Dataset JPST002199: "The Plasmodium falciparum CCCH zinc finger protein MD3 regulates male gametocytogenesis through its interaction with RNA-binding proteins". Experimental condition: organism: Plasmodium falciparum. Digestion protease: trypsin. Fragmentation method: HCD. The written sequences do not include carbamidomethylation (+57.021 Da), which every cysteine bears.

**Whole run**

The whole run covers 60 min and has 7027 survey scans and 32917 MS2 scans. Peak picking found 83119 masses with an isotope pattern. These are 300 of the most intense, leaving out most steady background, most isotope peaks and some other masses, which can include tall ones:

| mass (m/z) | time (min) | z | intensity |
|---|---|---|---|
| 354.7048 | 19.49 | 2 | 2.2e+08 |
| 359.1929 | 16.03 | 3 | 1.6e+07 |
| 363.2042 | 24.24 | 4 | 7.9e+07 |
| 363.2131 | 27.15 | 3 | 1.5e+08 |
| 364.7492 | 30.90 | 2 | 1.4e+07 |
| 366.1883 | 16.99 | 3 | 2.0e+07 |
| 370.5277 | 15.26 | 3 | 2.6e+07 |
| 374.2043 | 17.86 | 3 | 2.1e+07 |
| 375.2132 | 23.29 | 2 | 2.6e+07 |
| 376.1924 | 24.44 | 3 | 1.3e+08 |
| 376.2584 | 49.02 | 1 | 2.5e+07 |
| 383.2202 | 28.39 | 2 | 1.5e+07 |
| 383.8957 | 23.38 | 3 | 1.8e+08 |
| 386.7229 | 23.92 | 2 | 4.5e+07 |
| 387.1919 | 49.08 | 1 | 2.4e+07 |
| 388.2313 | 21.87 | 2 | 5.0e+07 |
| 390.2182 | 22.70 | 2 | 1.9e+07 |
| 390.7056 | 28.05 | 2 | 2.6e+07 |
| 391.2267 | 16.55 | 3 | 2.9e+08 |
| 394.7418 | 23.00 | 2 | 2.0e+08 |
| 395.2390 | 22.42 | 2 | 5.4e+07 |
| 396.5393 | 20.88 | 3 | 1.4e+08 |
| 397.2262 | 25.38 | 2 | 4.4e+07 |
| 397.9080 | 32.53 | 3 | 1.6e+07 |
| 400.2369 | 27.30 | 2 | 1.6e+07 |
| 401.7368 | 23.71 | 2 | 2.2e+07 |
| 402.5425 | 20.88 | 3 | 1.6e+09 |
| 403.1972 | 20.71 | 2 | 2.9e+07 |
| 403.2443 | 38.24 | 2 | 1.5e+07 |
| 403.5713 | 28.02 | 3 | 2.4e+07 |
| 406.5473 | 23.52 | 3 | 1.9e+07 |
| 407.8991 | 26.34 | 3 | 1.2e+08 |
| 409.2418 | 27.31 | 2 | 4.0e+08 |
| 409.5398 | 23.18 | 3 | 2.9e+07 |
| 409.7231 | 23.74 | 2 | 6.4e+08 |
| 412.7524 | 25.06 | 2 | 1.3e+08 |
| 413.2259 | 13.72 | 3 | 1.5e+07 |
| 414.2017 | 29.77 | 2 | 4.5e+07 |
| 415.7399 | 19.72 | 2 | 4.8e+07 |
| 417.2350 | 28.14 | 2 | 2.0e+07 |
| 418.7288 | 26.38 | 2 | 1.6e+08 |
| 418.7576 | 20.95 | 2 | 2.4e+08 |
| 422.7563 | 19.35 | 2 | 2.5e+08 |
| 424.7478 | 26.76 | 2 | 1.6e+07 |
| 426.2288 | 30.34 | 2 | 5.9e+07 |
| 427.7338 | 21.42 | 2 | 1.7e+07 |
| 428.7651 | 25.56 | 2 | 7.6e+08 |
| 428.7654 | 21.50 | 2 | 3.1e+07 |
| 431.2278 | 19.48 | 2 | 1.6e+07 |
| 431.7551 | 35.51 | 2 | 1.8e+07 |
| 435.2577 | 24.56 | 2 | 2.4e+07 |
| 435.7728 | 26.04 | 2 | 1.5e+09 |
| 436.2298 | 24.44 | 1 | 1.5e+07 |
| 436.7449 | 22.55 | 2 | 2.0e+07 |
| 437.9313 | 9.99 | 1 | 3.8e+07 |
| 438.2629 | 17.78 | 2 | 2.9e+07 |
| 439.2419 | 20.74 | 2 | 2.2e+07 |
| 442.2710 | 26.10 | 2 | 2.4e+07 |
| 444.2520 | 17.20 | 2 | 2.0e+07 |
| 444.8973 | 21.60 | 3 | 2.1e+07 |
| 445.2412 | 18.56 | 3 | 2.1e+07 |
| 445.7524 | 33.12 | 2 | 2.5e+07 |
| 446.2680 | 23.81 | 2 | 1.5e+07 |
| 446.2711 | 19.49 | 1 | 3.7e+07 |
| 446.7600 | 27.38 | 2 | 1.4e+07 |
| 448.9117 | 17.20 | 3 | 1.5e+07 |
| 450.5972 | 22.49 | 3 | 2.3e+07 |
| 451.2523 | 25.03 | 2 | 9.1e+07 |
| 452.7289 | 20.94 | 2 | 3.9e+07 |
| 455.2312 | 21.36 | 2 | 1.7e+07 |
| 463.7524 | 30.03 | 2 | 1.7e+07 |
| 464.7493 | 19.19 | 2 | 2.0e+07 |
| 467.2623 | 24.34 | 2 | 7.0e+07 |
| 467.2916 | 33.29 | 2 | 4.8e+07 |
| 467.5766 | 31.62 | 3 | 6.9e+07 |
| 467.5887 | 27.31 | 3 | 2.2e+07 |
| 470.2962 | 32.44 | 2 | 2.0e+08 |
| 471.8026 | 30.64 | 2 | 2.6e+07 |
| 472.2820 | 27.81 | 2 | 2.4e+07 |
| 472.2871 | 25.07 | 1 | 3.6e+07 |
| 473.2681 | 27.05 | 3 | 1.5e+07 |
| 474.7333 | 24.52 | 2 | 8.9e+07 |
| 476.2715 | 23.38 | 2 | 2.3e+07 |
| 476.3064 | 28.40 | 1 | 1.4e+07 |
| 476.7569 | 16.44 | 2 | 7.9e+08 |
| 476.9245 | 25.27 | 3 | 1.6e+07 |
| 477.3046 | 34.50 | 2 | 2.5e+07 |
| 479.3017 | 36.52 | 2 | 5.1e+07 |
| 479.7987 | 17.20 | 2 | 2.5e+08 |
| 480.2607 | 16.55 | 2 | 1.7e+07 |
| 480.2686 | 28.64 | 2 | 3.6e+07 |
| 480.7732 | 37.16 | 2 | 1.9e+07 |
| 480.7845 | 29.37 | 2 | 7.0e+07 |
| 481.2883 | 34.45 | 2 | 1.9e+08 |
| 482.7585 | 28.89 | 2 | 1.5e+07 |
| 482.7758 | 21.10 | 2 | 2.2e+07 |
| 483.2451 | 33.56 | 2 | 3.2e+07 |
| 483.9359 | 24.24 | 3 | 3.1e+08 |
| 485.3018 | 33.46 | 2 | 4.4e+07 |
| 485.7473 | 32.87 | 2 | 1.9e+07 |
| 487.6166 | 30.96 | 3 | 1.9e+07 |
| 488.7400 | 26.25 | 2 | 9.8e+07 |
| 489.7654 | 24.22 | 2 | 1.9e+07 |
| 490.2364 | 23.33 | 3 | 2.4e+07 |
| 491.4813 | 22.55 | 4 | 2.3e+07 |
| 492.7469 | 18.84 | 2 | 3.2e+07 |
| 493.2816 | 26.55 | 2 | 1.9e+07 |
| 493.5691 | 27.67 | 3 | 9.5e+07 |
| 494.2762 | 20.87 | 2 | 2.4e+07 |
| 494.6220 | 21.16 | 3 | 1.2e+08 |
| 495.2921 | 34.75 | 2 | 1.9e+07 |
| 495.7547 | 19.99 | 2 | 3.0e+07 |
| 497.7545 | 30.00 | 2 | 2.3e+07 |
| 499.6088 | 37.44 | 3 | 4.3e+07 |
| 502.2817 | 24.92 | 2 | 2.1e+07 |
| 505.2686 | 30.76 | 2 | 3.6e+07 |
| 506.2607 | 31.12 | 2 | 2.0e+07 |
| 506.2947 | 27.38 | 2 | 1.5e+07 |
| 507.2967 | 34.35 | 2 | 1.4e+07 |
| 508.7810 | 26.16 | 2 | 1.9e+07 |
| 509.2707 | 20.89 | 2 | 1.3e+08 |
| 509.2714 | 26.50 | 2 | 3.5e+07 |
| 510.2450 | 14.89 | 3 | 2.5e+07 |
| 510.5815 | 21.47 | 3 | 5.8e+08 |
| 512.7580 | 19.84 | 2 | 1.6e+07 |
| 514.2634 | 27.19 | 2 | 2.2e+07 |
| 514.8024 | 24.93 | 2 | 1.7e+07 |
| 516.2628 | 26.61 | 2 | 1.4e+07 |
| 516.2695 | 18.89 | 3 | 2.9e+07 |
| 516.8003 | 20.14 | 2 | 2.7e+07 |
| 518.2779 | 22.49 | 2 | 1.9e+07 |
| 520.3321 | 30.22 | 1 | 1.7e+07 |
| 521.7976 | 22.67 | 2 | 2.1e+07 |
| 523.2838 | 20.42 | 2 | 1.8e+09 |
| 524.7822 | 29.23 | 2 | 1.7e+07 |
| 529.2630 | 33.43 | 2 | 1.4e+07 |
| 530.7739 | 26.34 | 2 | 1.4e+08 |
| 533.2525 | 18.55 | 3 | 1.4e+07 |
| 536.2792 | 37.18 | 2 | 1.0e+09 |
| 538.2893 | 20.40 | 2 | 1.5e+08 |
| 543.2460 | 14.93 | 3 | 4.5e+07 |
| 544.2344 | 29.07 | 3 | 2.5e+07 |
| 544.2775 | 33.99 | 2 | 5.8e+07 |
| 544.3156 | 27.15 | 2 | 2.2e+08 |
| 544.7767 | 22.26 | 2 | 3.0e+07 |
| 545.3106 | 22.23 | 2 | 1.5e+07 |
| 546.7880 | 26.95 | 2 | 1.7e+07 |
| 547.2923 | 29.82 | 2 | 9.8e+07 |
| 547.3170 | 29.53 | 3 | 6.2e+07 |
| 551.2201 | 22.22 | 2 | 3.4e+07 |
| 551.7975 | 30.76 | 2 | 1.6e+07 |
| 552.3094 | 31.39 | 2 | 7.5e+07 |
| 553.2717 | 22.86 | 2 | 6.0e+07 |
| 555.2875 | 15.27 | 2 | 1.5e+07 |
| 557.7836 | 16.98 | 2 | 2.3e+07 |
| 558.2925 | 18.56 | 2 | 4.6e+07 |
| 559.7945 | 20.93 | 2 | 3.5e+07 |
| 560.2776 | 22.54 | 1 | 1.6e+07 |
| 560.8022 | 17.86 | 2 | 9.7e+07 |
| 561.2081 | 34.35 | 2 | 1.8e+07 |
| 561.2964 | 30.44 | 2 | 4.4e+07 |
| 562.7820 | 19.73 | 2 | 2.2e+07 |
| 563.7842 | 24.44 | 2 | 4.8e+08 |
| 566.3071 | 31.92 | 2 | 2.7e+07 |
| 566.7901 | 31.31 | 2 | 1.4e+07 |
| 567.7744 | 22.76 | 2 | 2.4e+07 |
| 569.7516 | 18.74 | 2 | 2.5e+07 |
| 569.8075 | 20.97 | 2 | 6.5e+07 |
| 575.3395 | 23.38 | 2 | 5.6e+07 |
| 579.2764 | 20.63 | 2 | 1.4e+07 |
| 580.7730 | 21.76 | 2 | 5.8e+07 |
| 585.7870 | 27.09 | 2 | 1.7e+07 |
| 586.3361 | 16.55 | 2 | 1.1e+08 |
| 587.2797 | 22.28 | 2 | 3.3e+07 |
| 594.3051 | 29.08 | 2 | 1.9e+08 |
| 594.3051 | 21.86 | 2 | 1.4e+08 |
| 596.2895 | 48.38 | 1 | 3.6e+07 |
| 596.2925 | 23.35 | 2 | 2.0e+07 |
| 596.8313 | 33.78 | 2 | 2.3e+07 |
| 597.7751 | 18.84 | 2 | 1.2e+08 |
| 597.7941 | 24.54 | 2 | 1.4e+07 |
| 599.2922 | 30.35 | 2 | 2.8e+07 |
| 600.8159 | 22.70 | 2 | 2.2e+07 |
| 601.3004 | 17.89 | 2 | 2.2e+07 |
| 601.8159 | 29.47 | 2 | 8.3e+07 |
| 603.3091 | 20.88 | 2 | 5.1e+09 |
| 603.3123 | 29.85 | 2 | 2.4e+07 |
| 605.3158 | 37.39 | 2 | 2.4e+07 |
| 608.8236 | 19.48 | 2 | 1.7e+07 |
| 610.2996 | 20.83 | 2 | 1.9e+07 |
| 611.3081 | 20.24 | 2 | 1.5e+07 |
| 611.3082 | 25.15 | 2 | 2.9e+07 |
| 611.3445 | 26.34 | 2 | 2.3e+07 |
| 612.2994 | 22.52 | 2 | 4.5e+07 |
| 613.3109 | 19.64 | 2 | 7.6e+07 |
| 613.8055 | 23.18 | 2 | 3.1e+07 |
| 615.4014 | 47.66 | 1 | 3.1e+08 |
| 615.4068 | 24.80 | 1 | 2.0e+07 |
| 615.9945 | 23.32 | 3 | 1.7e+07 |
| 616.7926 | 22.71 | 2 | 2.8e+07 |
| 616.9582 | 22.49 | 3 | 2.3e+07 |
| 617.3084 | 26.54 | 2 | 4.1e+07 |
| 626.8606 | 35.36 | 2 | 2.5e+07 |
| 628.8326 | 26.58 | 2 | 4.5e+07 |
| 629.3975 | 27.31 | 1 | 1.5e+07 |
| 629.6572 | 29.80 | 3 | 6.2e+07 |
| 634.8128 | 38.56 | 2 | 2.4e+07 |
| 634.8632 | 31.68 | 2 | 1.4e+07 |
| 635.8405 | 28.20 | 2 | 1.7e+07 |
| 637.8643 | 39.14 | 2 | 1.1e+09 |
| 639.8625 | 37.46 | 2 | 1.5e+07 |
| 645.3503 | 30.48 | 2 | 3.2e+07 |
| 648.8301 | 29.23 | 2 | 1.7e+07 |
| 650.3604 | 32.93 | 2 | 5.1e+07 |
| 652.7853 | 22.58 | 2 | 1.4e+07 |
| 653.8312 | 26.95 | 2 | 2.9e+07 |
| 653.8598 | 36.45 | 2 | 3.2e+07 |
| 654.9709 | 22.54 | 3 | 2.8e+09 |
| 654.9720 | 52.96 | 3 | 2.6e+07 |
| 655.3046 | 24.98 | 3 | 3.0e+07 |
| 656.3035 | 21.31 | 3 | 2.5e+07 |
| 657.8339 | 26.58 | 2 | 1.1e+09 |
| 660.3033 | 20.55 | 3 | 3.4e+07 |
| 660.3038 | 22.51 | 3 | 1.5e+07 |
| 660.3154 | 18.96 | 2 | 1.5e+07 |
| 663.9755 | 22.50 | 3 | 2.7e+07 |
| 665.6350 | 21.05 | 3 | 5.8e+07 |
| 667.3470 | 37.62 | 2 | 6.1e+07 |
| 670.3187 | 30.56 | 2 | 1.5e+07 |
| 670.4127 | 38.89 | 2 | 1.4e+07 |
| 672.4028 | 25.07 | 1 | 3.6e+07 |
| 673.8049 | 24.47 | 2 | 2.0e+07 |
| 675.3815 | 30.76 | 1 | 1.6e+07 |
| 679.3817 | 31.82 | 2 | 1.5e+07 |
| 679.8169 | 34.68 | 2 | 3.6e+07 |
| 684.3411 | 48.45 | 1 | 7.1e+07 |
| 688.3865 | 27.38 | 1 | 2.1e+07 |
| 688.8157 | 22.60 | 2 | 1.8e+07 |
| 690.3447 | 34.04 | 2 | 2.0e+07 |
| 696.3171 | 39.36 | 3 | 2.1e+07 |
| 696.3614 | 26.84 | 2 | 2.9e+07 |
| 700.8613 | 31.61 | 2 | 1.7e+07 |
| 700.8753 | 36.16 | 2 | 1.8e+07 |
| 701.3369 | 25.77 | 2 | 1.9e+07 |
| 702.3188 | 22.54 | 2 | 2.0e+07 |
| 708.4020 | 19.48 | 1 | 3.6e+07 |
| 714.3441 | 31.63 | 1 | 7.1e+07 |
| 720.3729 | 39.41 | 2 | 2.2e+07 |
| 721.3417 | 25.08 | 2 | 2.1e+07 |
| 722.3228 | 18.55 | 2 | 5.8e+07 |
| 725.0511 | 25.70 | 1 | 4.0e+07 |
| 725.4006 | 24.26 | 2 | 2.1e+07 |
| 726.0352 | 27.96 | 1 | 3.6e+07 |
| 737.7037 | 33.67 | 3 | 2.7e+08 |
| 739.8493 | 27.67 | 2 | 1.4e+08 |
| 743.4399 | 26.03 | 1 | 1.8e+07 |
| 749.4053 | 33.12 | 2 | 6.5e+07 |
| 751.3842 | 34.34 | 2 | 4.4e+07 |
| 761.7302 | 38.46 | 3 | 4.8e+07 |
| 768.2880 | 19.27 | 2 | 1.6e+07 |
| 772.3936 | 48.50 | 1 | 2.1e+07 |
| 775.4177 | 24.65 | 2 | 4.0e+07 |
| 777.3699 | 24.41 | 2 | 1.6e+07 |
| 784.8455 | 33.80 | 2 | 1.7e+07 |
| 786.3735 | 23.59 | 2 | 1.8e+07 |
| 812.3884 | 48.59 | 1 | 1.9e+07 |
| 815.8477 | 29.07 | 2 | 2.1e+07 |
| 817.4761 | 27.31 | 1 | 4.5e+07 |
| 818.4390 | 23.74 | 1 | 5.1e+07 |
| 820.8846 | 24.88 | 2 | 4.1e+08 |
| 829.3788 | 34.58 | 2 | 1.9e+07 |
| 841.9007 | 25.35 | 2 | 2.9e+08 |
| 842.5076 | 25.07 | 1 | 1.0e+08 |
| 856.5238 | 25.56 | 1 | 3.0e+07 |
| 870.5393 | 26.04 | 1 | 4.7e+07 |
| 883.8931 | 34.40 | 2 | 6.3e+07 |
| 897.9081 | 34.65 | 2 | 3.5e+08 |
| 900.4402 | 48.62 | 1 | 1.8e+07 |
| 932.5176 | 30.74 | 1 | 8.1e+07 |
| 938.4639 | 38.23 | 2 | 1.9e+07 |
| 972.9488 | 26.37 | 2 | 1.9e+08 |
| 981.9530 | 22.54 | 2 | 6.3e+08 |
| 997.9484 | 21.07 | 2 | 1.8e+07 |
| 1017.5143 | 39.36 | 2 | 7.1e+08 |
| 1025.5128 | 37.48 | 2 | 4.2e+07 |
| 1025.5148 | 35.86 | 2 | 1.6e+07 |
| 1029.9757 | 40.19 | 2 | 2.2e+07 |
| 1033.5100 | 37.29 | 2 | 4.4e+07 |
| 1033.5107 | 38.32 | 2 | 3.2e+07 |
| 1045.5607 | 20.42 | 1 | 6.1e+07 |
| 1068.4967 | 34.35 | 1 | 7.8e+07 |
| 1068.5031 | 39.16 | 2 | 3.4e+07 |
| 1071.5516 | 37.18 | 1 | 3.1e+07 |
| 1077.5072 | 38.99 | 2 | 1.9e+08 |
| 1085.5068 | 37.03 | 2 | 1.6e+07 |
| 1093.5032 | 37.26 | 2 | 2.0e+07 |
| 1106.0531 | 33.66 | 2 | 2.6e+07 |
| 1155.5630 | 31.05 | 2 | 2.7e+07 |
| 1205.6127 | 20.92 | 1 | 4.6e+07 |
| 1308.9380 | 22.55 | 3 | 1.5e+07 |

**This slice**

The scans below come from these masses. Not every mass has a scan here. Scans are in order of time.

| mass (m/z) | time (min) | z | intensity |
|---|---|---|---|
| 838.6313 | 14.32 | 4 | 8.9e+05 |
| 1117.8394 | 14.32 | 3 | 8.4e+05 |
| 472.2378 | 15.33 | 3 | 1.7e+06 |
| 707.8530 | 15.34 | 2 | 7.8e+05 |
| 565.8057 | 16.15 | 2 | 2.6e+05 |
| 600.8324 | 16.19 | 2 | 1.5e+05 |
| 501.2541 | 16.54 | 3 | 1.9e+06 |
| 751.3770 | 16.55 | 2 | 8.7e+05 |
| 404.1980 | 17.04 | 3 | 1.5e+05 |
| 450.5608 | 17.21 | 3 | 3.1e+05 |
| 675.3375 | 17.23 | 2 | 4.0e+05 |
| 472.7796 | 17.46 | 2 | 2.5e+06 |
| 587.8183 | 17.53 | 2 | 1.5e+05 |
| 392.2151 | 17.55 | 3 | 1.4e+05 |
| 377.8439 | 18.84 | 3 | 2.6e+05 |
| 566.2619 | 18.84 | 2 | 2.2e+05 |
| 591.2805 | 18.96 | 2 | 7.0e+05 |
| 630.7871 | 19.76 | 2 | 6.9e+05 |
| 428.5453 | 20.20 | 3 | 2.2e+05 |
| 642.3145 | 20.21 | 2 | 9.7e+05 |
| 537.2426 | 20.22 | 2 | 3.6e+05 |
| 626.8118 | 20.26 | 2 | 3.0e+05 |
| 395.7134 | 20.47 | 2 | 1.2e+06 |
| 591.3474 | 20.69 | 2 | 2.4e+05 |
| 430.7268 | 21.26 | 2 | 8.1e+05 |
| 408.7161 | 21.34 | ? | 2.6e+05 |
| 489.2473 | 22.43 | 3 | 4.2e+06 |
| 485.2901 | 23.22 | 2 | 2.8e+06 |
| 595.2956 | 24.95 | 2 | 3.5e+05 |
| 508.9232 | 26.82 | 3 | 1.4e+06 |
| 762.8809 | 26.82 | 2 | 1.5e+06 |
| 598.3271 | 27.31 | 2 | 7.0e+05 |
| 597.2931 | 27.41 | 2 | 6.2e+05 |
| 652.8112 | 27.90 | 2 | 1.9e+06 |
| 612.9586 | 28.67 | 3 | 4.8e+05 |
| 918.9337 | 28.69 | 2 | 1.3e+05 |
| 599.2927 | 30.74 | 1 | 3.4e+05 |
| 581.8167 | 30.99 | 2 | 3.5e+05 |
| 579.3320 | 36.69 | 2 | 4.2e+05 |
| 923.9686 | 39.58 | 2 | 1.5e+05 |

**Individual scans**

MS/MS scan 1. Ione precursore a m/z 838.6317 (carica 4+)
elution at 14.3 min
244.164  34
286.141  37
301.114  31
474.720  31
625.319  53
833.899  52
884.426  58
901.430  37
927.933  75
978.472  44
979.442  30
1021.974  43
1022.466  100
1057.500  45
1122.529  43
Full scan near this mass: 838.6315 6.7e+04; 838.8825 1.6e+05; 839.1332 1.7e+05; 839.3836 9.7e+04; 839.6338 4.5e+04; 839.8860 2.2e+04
Best hit: TTTTTTTTNDAEASTSTSSENPNHKNAETNPK (confidence 90%)
Interpreted peaks:
244.164: y(2)
625.319: y(11)^2
833.899: y(15)^2
884.426: y(16)^2
927.933: y(17)^2
978.472: y(18)^2
1021.974: y(19)^2
1057.500: y(20)^2
286.141: b(3)-18
301.114: int(NDA)

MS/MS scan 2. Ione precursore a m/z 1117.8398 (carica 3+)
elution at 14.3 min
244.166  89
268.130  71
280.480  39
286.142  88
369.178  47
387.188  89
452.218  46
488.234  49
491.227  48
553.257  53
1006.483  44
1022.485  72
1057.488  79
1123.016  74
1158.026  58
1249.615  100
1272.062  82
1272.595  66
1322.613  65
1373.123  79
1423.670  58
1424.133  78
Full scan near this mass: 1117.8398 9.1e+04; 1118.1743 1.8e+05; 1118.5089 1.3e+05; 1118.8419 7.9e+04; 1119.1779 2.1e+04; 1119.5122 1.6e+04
Best hit: TTTTTTTTNDAEASTSTSSENPNHKNAETNPK (confidence 60%)
Interpreted peaks:
244.166: y(2)
387.188: y(7)^2
1249.615: y(11)
1057.488: y(20)^2
1272.062: y(24)^2
1322.613: y(25)^2
1373.123: y(26)^2
286.142: b(3)-18
488.234: b(5)-18

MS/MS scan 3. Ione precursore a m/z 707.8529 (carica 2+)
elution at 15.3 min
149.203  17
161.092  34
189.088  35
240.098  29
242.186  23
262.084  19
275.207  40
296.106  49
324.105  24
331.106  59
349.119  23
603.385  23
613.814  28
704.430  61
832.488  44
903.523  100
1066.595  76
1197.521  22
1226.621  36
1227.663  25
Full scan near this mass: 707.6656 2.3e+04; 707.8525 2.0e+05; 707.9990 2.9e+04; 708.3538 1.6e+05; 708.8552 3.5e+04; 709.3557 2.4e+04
Best hit: STCYAQTSQIKK (confidence 99%)
Interpreted peaks:
275.207: y(2)
603.385: y(5)
704.430: y(6)
832.488: y(7)
903.523: y(8)
1066.595: y(9)
1226.621: y(10)
613.814: y(10)^2
189.088: b(2)
349.119: b(3)
331.106: b(3)-18
161.092: a(2)
242.186: int(IK)
262.084: int(TC)

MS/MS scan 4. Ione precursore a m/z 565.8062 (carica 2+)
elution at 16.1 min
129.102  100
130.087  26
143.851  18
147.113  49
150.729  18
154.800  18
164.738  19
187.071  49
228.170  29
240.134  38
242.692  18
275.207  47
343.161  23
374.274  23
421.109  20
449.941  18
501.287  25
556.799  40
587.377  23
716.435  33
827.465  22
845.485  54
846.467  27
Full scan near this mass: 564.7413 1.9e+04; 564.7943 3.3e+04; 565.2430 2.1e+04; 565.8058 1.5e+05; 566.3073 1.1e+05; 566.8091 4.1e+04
Best hit: EGVEENVVKK (confidence 99%)
Interpreted peaks:
147.113: y(1)
275.207: y(2)
374.274: y(3)
587.377: y(5)
716.435: y(6)
845.485: y(7)
501.287: y(9)^2
187.071: b(2)
129.102: y(1)-18
130.087: y(1)-17
827.465: y(7)-18
556.799: precursor-18^2
228.170: int(VK)
343.161: int(ENV)

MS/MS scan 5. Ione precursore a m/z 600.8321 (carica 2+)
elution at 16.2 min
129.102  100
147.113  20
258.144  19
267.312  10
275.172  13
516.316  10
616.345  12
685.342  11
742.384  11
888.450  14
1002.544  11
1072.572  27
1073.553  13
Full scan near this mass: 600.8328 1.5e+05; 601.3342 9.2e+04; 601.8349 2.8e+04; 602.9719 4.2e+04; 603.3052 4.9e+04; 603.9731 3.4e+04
Best hit: KAIEQDLQQK (confidence 99%)
Interpreted peaks:
147.113: y(1)
275.172: y(2)
516.316: y(4)
888.450: y(7)
1072.572: y(9)
685.342: b(6)
129.102: y(1)-18
258.144: y(2)-17
742.384: y(6)-17

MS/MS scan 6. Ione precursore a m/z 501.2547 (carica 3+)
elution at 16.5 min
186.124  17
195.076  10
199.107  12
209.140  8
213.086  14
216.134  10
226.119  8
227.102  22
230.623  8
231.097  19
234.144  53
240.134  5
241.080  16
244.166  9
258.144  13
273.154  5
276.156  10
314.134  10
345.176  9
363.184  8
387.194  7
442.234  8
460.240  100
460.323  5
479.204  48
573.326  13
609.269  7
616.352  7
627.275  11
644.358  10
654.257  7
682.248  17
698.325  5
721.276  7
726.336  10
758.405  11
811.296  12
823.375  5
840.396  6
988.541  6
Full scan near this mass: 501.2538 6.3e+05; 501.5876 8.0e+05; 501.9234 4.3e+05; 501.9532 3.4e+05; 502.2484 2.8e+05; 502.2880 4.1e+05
Best hit: EESGKNVNALPESK (confidence 90%)
Interpreted peaks:
234.144: y(2)
363.184: y(3)
460.240: y(4)
230.623: y(4)^2
573.326: y(5)
644.358: y(6)
758.405: y(7)
216.134: y(2)-18
345.176: y(3)-18
442.234: y(4)-18
241.080: b(2)-18
627.275: b(6)-18
314.134: b(6)-18^2
726.336: b(7)-18
840.396: b(8)-18
231.097: a(2)
186.124: int(GK)
199.107: int(PE-28)
227.102: int(PE)
273.154: int(SGK)

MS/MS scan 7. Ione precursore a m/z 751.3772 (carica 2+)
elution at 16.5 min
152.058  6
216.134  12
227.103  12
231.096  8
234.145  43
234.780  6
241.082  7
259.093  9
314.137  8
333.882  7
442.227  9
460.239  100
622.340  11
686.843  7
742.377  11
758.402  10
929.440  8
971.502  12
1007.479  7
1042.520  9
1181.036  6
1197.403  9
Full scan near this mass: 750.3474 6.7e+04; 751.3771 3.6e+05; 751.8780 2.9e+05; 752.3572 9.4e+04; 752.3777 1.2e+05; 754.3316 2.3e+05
Same neutral mass as scan 6, in a different charge state and at about the same time. Shared peaks include scan 6's y(2), y(4) and y(7).
Best hit: EESGKNVNALPESK (confidence 99%)
Interpreted peaks:
234.145: y(2)
460.239: y(4)
758.402: y(7)
971.502: y(9)
622.340: y(12)^2
686.843: y(13)^2
259.093: b(2)
929.440: b(9)
1042.520: b(10)
216.134: y(2)-18
442.227: y(4)-18
241.082: b(2)-18
231.096: a(2)
742.377: precursor-18^2
227.103: int(PE)
314.137: int(PES)

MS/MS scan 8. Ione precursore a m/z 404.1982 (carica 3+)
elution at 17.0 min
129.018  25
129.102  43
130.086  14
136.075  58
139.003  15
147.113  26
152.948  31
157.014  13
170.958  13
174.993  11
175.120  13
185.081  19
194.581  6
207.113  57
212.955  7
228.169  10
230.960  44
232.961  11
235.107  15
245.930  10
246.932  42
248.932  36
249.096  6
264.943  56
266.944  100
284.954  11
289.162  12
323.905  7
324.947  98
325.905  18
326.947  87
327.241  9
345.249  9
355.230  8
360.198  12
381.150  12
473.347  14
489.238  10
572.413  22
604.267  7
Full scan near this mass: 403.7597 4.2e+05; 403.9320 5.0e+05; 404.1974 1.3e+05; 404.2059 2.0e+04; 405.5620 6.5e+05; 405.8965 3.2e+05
Best hit: NEHIIDEANR (confidence 90%)
Interpreted peaks:
175.120: y(1)
289.162: y(2)
360.198: y(3)
489.238: y(4)
604.267: y(5)
381.150: b(3)

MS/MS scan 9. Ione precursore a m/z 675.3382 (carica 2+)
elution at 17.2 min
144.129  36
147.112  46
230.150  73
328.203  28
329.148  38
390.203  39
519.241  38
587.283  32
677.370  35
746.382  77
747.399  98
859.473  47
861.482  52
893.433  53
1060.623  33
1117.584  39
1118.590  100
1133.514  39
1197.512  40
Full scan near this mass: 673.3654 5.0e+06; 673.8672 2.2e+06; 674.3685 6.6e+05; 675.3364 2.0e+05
Best hit: KAQEFQVENEK (confidence 99%)
Interpreted peaks:
147.112: y(1)
390.203: y(3)
519.241: y(4)
746.382: y(6)
893.433: y(7)
328.203: b(3)
1133.514: y(9)-17
587.283: b(5)-17
329.148: int(AQE)

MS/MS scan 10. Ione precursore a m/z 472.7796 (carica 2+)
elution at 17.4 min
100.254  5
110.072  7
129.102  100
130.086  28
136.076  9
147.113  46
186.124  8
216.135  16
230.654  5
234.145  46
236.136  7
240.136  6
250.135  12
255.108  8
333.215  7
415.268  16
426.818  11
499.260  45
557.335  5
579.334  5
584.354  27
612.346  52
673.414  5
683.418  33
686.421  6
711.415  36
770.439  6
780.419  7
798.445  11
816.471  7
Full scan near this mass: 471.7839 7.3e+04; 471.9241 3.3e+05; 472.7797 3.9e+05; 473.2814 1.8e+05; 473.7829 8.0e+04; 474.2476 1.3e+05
Best hit: DRVQLVSK (confidence 98%)
Interpreted peaks:
147.113: y(1)
234.145: y(2)
333.215: y(3)
415.268: y(7)^2
499.260: b(4)
250.135: b(4)^2
612.346: b(5)
711.415: b(6)
798.445: b(7)
129.102: y(1)-18
130.086: y(1)-17
216.135: y(2)-18
557.335: y(5)-17
255.108: b(2)-17
584.354: a(5)
683.418: a(6)

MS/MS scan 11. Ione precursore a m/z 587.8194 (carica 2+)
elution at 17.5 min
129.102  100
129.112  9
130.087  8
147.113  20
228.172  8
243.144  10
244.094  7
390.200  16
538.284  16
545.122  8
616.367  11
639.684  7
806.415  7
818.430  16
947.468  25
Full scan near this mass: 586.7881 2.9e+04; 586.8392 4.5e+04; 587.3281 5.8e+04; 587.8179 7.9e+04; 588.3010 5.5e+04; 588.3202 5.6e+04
Best hit: KVEDSVIEQK (confidence 90%)
Interpreted peaks:
147.113: y(1)
616.367: y(5)
818.430: y(7)
947.468: y(8)
228.172: b(2)
129.102: y(1)-18
130.087: y(1)-17

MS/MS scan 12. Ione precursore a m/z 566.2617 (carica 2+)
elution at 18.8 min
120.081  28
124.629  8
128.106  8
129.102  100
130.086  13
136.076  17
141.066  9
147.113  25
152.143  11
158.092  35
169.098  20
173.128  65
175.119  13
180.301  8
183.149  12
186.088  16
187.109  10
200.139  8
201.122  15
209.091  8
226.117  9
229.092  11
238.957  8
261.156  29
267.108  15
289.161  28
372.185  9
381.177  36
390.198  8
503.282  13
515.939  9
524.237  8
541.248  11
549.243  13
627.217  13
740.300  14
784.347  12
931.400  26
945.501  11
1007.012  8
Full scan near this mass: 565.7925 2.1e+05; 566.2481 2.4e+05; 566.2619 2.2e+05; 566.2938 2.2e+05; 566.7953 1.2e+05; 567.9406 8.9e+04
Best hit: SIFNEHDNR (confidence 98%)
Interpreted peaks:
175.119: y(1)
289.161: y(2)
541.248: y(4)
931.400: y(7)
201.122: b(2)
158.092: y(1)-17
173.128: a(2)
120.081: immonium F

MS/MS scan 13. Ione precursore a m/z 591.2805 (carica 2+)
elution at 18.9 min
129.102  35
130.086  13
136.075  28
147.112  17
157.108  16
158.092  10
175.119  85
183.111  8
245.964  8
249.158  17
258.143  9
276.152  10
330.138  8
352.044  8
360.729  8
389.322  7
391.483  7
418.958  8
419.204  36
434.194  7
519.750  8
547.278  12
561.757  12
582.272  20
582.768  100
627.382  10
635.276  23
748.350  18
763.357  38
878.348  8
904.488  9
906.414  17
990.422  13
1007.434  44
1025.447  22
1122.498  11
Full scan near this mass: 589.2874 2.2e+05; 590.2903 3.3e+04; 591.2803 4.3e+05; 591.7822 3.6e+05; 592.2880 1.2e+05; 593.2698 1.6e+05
Best hit: RFDSELSGDR (confidence 99%)
Interpreted peaks:
175.119: y(1)
434.194: y(4)
547.278: y(5)
763.357: y(7)
1025.447: y(9)
419.204: b(3)
635.276: b(5)
748.350: b(6)
1007.434: b(9)
157.108: y(1)-18
158.092: y(1)-17
330.138: y(3)-17
990.422: b(9)-17
582.272: precursor-18^2
582.768: precursor-17^2
258.143: int(LSG)

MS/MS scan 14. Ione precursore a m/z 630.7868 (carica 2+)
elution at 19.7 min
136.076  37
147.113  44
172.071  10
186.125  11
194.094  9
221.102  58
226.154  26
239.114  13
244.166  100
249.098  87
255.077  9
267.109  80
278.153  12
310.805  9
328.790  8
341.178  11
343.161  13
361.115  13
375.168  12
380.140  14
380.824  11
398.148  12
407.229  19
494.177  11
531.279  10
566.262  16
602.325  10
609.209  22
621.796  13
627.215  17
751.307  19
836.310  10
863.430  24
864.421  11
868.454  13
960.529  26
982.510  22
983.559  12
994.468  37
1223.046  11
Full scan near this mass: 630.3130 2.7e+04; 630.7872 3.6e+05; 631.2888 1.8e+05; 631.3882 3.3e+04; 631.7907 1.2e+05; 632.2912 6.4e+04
Best hit: EHMNDINYPK (confidence 99%)
Interpreted peaks:
147.113: y(1)
244.166: y(2)
407.229: y(3)
863.430: y(7)
994.468: y(8)
566.262: y(9)^2
267.109: b(2)
398.148: b(3)
627.215: b(5)
226.154: y(2)-18
249.098: b(2)-18
380.140: b(3)-18
494.177: b(4)-18
609.209: b(5)-18
239.114: a(2)
343.161: int(NDI)
361.115: int(MND)
375.168: int(NYP)
136.076: immonium Y

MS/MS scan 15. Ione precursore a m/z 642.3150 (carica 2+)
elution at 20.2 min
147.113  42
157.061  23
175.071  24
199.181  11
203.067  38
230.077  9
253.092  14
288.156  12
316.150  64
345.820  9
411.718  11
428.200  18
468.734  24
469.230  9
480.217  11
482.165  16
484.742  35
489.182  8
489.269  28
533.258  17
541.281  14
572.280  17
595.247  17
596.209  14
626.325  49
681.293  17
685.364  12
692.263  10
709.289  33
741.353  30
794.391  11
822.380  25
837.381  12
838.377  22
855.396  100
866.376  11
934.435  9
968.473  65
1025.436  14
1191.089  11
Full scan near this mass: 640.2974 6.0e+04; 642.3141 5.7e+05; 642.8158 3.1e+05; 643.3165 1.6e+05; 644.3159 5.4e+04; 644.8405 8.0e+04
Best hit: SDIINDHDNIK (confidence 99%)
Interpreted peaks:
147.113: y(1)
489.269: y(4)
626.325: y(5)
741.353: y(6)
855.396: y(7)
428.200: y(7)^2
968.473: y(8)
484.742: y(8)^2
541.281: y(9)^2
203.067: b(2)
316.150: b(3)
837.381: y(7)-18
838.377: y(7)-17
175.071: a(2)
288.156: a(3)
230.077: int(ND)
253.092: int(DH)
480.217: int(INDH)
482.165: int(NDHD)

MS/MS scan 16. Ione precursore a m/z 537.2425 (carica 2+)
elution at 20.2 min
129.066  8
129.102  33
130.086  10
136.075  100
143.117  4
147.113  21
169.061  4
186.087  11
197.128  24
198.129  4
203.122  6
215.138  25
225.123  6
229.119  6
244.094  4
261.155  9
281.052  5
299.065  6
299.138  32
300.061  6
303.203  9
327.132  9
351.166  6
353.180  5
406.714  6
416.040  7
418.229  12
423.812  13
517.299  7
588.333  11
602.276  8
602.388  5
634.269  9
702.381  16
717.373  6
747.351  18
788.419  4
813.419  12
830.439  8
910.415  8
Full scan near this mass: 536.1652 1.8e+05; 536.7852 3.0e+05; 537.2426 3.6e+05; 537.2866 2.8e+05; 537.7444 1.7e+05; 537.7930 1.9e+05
Best hit: YYLDEENK (confidence 99%)
Interpreted peaks:
147.113: y(1)
261.155: y(2)
634.269: y(5)
747.351: y(6)
910.415: y(7)
327.132: b(2)
129.102: y(1)-18
130.086: y(1)-17
299.138: a(2)
229.119: int(LD)
244.094: int(EN)
136.075: immonium Y

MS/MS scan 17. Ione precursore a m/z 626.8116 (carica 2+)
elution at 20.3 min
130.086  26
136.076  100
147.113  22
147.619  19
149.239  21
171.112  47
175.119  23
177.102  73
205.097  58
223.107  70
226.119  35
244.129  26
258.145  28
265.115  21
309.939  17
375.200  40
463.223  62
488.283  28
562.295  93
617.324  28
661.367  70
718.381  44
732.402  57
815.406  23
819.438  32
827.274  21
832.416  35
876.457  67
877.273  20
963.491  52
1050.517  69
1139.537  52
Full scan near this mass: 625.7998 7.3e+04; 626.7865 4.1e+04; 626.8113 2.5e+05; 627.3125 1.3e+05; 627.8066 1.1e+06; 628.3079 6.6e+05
Best hit: IGSYNTELNNK (confidence 99%)
Interpreted peaks:
147.113: y(1)
375.200: y(3)
488.283: y(4)
617.324: y(5)
718.381: y(6)
832.416: y(7)
1139.537: y(10)
171.112: b(2)
258.145: b(3)
130.086: y(1)-17
244.129: y(2)-17
136.076: immonium Y

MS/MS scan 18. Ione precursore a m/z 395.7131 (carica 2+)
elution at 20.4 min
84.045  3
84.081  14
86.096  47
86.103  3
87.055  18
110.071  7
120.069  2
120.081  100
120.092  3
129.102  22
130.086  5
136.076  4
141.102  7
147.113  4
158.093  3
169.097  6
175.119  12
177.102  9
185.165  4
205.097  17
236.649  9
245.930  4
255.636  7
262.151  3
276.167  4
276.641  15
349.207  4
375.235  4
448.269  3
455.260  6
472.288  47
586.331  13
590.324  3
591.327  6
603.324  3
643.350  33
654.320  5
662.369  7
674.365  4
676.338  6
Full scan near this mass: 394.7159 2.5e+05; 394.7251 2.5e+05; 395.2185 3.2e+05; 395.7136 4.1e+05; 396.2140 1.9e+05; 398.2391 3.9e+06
Best hit: FGNPSLR (confidence 99%)
Interpreted peaks:
175.119: y(1)
375.235: y(3)
472.288: y(4)
236.649: y(4)^2
586.331: y(5)
643.350: y(6)
205.097: b(2)
158.093: y(1)-17
455.260: y(4)-17
177.102: a(2)
86.096: immonium L/I
87.055: immonium N
120.081: immonium F

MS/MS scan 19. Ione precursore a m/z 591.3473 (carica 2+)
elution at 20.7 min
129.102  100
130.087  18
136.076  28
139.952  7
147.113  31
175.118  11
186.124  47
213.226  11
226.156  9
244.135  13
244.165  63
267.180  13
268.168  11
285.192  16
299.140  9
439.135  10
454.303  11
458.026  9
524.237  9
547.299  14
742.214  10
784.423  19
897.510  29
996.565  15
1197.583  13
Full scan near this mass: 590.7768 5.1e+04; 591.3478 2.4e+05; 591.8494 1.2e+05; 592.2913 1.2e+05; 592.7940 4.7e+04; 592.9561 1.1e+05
Best hit: GKVLSNEPIPK (confidence 99%)
Interpreted peaks:
147.113: y(1)
244.165: y(2)
454.303: y(4)
784.423: y(7)
897.510: y(8)
996.565: y(9)
186.124: b(2)
285.192: b(3)
129.102: y(1)-18
130.087: y(1)-17
226.156: y(2)-18
267.180: b(3)-18
268.168: b(3)-17

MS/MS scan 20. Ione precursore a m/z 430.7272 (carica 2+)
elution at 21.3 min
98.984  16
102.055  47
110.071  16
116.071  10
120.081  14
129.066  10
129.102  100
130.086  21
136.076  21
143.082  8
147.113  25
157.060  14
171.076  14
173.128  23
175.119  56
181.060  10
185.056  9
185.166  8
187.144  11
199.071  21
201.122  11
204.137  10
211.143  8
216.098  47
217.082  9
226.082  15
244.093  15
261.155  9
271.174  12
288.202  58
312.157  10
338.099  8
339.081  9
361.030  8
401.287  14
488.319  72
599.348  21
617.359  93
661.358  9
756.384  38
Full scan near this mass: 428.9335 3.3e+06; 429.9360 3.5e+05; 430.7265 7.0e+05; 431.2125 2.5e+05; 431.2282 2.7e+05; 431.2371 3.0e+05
Best hit: NEESILR (confidence 95%)
Interpreted peaks:
175.119: y(1)
288.202: y(2)
401.287: y(3)
488.319: y(4)
617.359: y(5)
244.093: b(2)
271.174: y(2)-17
599.348: y(5)-18
226.082: b(2)-18
216.098: a(2)
173.128: int(SI-28)
199.071: int(ES-18)
201.122: int(SI)
217.082: int(ES)
102.055: immonium E

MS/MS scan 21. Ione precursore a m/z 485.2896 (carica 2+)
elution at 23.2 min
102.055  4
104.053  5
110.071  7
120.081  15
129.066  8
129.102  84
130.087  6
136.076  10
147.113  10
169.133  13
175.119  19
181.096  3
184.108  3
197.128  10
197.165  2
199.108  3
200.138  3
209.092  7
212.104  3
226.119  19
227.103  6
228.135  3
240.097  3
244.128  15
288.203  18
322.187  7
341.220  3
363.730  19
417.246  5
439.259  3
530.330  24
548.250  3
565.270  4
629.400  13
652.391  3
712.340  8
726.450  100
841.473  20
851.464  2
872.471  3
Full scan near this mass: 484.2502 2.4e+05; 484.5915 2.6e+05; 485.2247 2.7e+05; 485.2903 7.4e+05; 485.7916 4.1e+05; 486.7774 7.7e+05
Best hit: KDPVIEIR (confidence 99%)
Interpreted peaks:
175.119: y(1)
288.203: y(2)
417.246: y(3)
530.330: y(4)
629.400: y(5)
726.450: y(6)
363.730: y(6)^2
841.473: y(7)
244.128: b(2)
226.119: b(2)-18
227.103: b(2)-17
169.133: int(PV-28)
197.128: int(PV)
102.055: immonium E

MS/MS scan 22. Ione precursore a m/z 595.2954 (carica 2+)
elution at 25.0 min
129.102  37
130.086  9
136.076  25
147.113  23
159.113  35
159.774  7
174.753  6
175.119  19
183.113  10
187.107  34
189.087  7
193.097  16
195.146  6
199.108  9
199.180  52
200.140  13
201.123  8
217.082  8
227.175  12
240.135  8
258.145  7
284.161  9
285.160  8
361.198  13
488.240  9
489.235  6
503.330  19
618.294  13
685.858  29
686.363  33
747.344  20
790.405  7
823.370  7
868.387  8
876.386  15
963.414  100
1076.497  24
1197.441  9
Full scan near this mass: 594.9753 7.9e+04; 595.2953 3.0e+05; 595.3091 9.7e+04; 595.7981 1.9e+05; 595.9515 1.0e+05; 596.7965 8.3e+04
Best hit: ILSEEQEWR (confidence 99%)
Interpreted peaks:
175.119: y(1)
361.198: y(2)
618.294: y(4)
747.344: y(5)
876.386: y(6)
963.414: y(7)
1076.497: y(8)
227.175: b(2)
199.180: a(2)

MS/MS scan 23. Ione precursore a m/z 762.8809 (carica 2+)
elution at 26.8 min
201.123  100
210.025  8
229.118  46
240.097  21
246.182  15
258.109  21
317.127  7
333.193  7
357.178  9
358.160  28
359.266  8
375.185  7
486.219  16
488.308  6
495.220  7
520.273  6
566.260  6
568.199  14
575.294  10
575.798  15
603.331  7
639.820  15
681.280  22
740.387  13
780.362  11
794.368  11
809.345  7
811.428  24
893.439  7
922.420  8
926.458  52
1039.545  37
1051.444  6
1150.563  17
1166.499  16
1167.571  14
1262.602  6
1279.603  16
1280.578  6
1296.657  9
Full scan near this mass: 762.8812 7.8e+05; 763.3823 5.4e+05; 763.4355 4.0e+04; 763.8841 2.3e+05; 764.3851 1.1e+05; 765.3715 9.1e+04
Best hit: DLEQIDAHDEIVK (confidence 99%)
Interpreted peaks:
246.182: y(2)
359.266: y(3)
488.308: y(4)
603.331: y(5)
740.387: y(6)
811.428: y(7)
926.458: y(8)
1039.545: y(9)
520.273: y(9)^2
1296.657: y(11)
229.118: b(2)
358.160: b(3)
486.219: b(4)
922.420: b(8)
1166.499: b(10)
1150.563: y(10)-17
575.294: y(10)-18^2
575.798: y(10)-17^2
639.820: y(11)-18^2
201.123: a(2)
240.097: int(EQ-18)
258.109: int(EQ)
357.178: int(QID)
495.220: int(HDEI)

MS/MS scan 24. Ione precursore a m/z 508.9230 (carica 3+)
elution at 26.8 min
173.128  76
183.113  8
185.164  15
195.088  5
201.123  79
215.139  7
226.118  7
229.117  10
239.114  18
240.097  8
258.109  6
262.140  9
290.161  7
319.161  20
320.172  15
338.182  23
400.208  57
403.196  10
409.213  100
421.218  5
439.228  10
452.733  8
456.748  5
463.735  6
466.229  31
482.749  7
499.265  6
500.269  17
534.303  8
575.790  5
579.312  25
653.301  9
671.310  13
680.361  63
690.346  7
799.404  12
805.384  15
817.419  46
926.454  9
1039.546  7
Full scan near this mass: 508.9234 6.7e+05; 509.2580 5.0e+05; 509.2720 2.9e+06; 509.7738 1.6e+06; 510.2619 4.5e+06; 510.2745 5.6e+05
The same neutral mass as scan 23, at another charge and at about the same time. The peaks in common include scan 23's b(2), y(8) and y(9).
Best hit: DLEQIDAHDEIVK (confidence 90%)
Interpreted peaks:
926.454: y(8)
463.735: y(8)^2
1039.546: y(9)
229.117: b(2)
575.790: y(10)-17^2
201.123: a(2)
Likely interfering peptide: SLHTLFGDK [z=2] - y(2) 262.140, y(3) 319.161, b(3) 338.182, b(4) 439.228, y(4) 466.229, y(5) 579.312, y(6) 680.361, y(7) 817.419

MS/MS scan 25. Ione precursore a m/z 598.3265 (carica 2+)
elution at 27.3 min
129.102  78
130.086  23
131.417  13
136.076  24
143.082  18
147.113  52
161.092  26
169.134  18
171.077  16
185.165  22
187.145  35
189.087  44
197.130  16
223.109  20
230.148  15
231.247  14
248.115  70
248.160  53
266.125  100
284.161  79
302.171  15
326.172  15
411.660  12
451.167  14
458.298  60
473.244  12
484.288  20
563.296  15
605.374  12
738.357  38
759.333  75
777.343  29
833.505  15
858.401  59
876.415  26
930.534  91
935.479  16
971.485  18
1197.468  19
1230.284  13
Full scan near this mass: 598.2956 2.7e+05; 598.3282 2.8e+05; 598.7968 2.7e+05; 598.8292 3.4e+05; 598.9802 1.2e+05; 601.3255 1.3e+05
Best hit: GAHPVEFPLTK (confidence 99%)
Interpreted peaks:
147.113: y(1)
248.160: y(2)
458.298: y(4)
605.374: y(5)
930.534: y(8)
266.125: b(3)
738.357: b(7)
129.102: y(1)-18
130.086: y(1)-17
230.148: y(2)-18
248.115: b(3)-18
326.172: int(PVE)

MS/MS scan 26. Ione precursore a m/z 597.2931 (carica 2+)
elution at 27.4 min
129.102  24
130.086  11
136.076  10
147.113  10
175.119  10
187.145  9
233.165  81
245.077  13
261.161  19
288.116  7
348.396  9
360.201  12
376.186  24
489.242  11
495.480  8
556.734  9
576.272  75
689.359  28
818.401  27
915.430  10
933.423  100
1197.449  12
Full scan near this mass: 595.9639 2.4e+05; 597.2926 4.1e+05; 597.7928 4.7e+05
Best hit: FLDEISEANR (confidence 99%)
Interpreted peaks:
175.119: y(1)
360.201: y(3)
489.242: y(4)
576.272: y(5)
689.359: y(6)
818.401: y(7)
933.423: y(8)
261.161: b(2)
376.186: b(3)
233.165: a(2)
245.077: int(DE)

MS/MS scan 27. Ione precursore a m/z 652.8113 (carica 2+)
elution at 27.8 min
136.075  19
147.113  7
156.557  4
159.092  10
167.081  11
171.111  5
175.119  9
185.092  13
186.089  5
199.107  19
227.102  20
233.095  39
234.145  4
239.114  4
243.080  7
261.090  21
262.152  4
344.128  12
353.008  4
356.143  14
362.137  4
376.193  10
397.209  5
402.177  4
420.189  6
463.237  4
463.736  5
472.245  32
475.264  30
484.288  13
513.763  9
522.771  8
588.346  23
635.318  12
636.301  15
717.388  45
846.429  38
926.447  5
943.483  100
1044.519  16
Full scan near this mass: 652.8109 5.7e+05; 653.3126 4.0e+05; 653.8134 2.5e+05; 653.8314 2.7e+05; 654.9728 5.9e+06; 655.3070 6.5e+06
Best hit: EMTPEEIVNSR (confidence 99%)
Interpreted peaks:
175.119: y(1)
262.152: y(2)
376.193: y(3)
475.264: y(4)
588.346: y(5)
717.388: y(6)
846.429: y(7)
943.483: y(8)
472.245: y(8)^2
1044.519: y(9)
522.771: y(9)^2
261.090: b(2)
362.137: b(3)
926.447: y(8)-17
463.237: y(8)-18^2
463.736: y(8)-17^2
513.763: y(9)-18^2
243.080: b(2)-18
344.128: b(3)-18
233.095: a(2)
171.111: int(TP-28)
199.107: int(TP)
227.102: int(PE)
356.143: int(PEE)

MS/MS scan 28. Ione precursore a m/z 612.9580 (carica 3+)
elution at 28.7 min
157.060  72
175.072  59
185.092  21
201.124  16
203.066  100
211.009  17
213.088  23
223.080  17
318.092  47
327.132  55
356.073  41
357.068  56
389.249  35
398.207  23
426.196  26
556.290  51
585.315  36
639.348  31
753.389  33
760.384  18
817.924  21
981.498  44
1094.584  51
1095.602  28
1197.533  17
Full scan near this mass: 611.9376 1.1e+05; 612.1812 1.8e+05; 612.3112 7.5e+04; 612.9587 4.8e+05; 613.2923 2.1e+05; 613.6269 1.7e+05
Best hit: SDDPDNVLDLNSYNKK (confidence 90%)
Interpreted peaks:
389.249: y(3)
639.348: y(5)
753.389: y(6)
981.498: y(8)
1094.584: y(9)
760.384: y(13)^2
203.066: b(2)
318.092: b(3)
175.072: a(2)
185.092: int(DP-28)
213.088: int(DP)
327.132: int(PDN)
426.196: int(PDNV)

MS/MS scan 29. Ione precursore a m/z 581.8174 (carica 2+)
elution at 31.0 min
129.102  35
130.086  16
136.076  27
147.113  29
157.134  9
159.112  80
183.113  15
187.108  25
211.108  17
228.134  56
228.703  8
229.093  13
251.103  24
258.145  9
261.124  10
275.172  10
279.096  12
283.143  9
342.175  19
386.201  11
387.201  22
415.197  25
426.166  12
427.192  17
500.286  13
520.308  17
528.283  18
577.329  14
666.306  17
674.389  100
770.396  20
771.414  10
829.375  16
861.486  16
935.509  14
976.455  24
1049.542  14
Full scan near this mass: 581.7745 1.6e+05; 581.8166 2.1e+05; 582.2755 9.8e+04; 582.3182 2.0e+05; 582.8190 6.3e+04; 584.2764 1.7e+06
Best hit: LNNFPGPYIK (confidence 99%)
Interpreted peaks:
147.113: y(1)
520.308: y(4)
577.329: y(5)
674.389: y(6)
935.509: y(8)
1049.542: y(9)
228.134: b(2)
342.175: b(3)
129.102: y(1)-18
130.086: y(1)-17
211.108: b(2)-17
229.093: int(NN)
261.124: int(PY)
415.197: int(PGPY)
528.283: int(PGPYI)
136.076: immonium Y

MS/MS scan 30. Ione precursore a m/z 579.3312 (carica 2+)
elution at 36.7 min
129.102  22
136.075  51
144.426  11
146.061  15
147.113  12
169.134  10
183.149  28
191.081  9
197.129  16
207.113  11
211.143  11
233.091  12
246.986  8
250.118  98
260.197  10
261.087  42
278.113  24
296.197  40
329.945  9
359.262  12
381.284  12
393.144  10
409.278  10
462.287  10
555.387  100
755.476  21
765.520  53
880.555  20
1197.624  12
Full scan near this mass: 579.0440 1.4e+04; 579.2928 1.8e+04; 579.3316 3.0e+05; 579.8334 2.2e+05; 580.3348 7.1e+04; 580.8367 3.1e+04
Best hit: NYDPIPVVLK (confidence 99%)
Interpreted peaks:
147.113: y(1)
260.197: y(2)
359.262: y(3)
555.387: y(5)
765.520: y(7)
880.555: y(8)
278.113: b(2)
393.144: b(3)
129.102: y(1)-18
261.087: b(2)-17
250.118: a(2)
169.134: int(PV-28)
183.149: int(PI-28)
197.129: int(PV)
211.143: int(PI)
296.197: int(PVV)
136.075: immonium Y

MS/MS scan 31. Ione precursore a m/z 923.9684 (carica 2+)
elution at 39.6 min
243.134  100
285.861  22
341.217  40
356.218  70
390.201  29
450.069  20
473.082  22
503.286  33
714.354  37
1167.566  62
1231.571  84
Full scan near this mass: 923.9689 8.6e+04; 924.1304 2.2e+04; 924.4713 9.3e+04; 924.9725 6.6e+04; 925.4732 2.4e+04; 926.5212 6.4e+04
Best hit: LELFLPEQYPM(ox)EPPK (confidence 90%)
Interpreted peaks:
341.217: y(3)
714.354: y(6)
1231.571: y(10)
243.134: b(2)
356.218: b(3)
503.286: b(4)
1167.566: y(10)-64
390.201: int(ELF)

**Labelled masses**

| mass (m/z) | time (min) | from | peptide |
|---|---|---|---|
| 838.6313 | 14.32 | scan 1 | TTTTTTTTNDAEASTSTSSENPNHKNAETNPK |
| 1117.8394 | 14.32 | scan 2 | TTTTTTTTNDAEASTSTSSENPNHKNAETNPK (uncertain) |
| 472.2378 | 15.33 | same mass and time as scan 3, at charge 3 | STCYAQTSQIKK |
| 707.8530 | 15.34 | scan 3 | STCYAQTSQIKK |
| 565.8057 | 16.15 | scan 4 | EGVEENVVKK |
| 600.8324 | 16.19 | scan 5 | KAIEQDLQQK |
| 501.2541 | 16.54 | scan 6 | EESGKNVNALPESK |
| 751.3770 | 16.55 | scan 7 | EESGKNVNALPESK |
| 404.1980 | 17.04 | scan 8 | NEHIIDEANR |
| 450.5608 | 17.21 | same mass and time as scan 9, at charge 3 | KAQEFQVENEK |
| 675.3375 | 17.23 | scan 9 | KAQEFQVENEK |
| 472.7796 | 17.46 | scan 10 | DRVQLVSK |
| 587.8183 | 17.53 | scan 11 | KVEDSVIEQK |
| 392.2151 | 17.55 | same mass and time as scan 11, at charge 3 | KVEDSVIEQK |
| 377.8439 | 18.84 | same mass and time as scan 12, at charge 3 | SIFNEHDNR |
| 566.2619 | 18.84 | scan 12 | SIFNEHDNR |
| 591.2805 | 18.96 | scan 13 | RFDSELSGDR |
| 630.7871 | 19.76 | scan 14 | EHMNDINYPK |
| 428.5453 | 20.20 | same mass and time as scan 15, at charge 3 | SDIINDHDNIK |
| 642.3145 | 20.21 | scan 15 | SDIINDHDNIK |
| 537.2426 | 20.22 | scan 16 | YYLDEENK |
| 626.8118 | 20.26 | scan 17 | IGSYNTELNNK |
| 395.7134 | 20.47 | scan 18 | FGNPSLR |
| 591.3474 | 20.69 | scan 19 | GKVLSNEPIPK |
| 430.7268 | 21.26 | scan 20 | NEESILR |
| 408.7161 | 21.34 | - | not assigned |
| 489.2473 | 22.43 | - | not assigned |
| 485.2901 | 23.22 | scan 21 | KDPVIEIR |
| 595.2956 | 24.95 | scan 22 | ILSEEQEWR |
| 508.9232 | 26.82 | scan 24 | DLEQIDAHDEIVK |
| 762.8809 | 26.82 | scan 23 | DLEQIDAHDEIVK |
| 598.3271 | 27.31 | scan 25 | GAHPVEFPLTK |
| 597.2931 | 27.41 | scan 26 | FLDEISEANR |
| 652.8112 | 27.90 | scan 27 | EMTPEEIVNSR |
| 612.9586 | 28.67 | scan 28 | SDDPDNVLDLNSYNKK |
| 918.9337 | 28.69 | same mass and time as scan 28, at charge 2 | SDDPDNVLDLNSYNKK |
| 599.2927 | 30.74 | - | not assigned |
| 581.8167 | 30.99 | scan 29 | LNNFPGPYIK |
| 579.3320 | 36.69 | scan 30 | NYDPIPVVLK |
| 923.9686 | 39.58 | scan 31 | LELFLPEQYPM(ox)EPPK |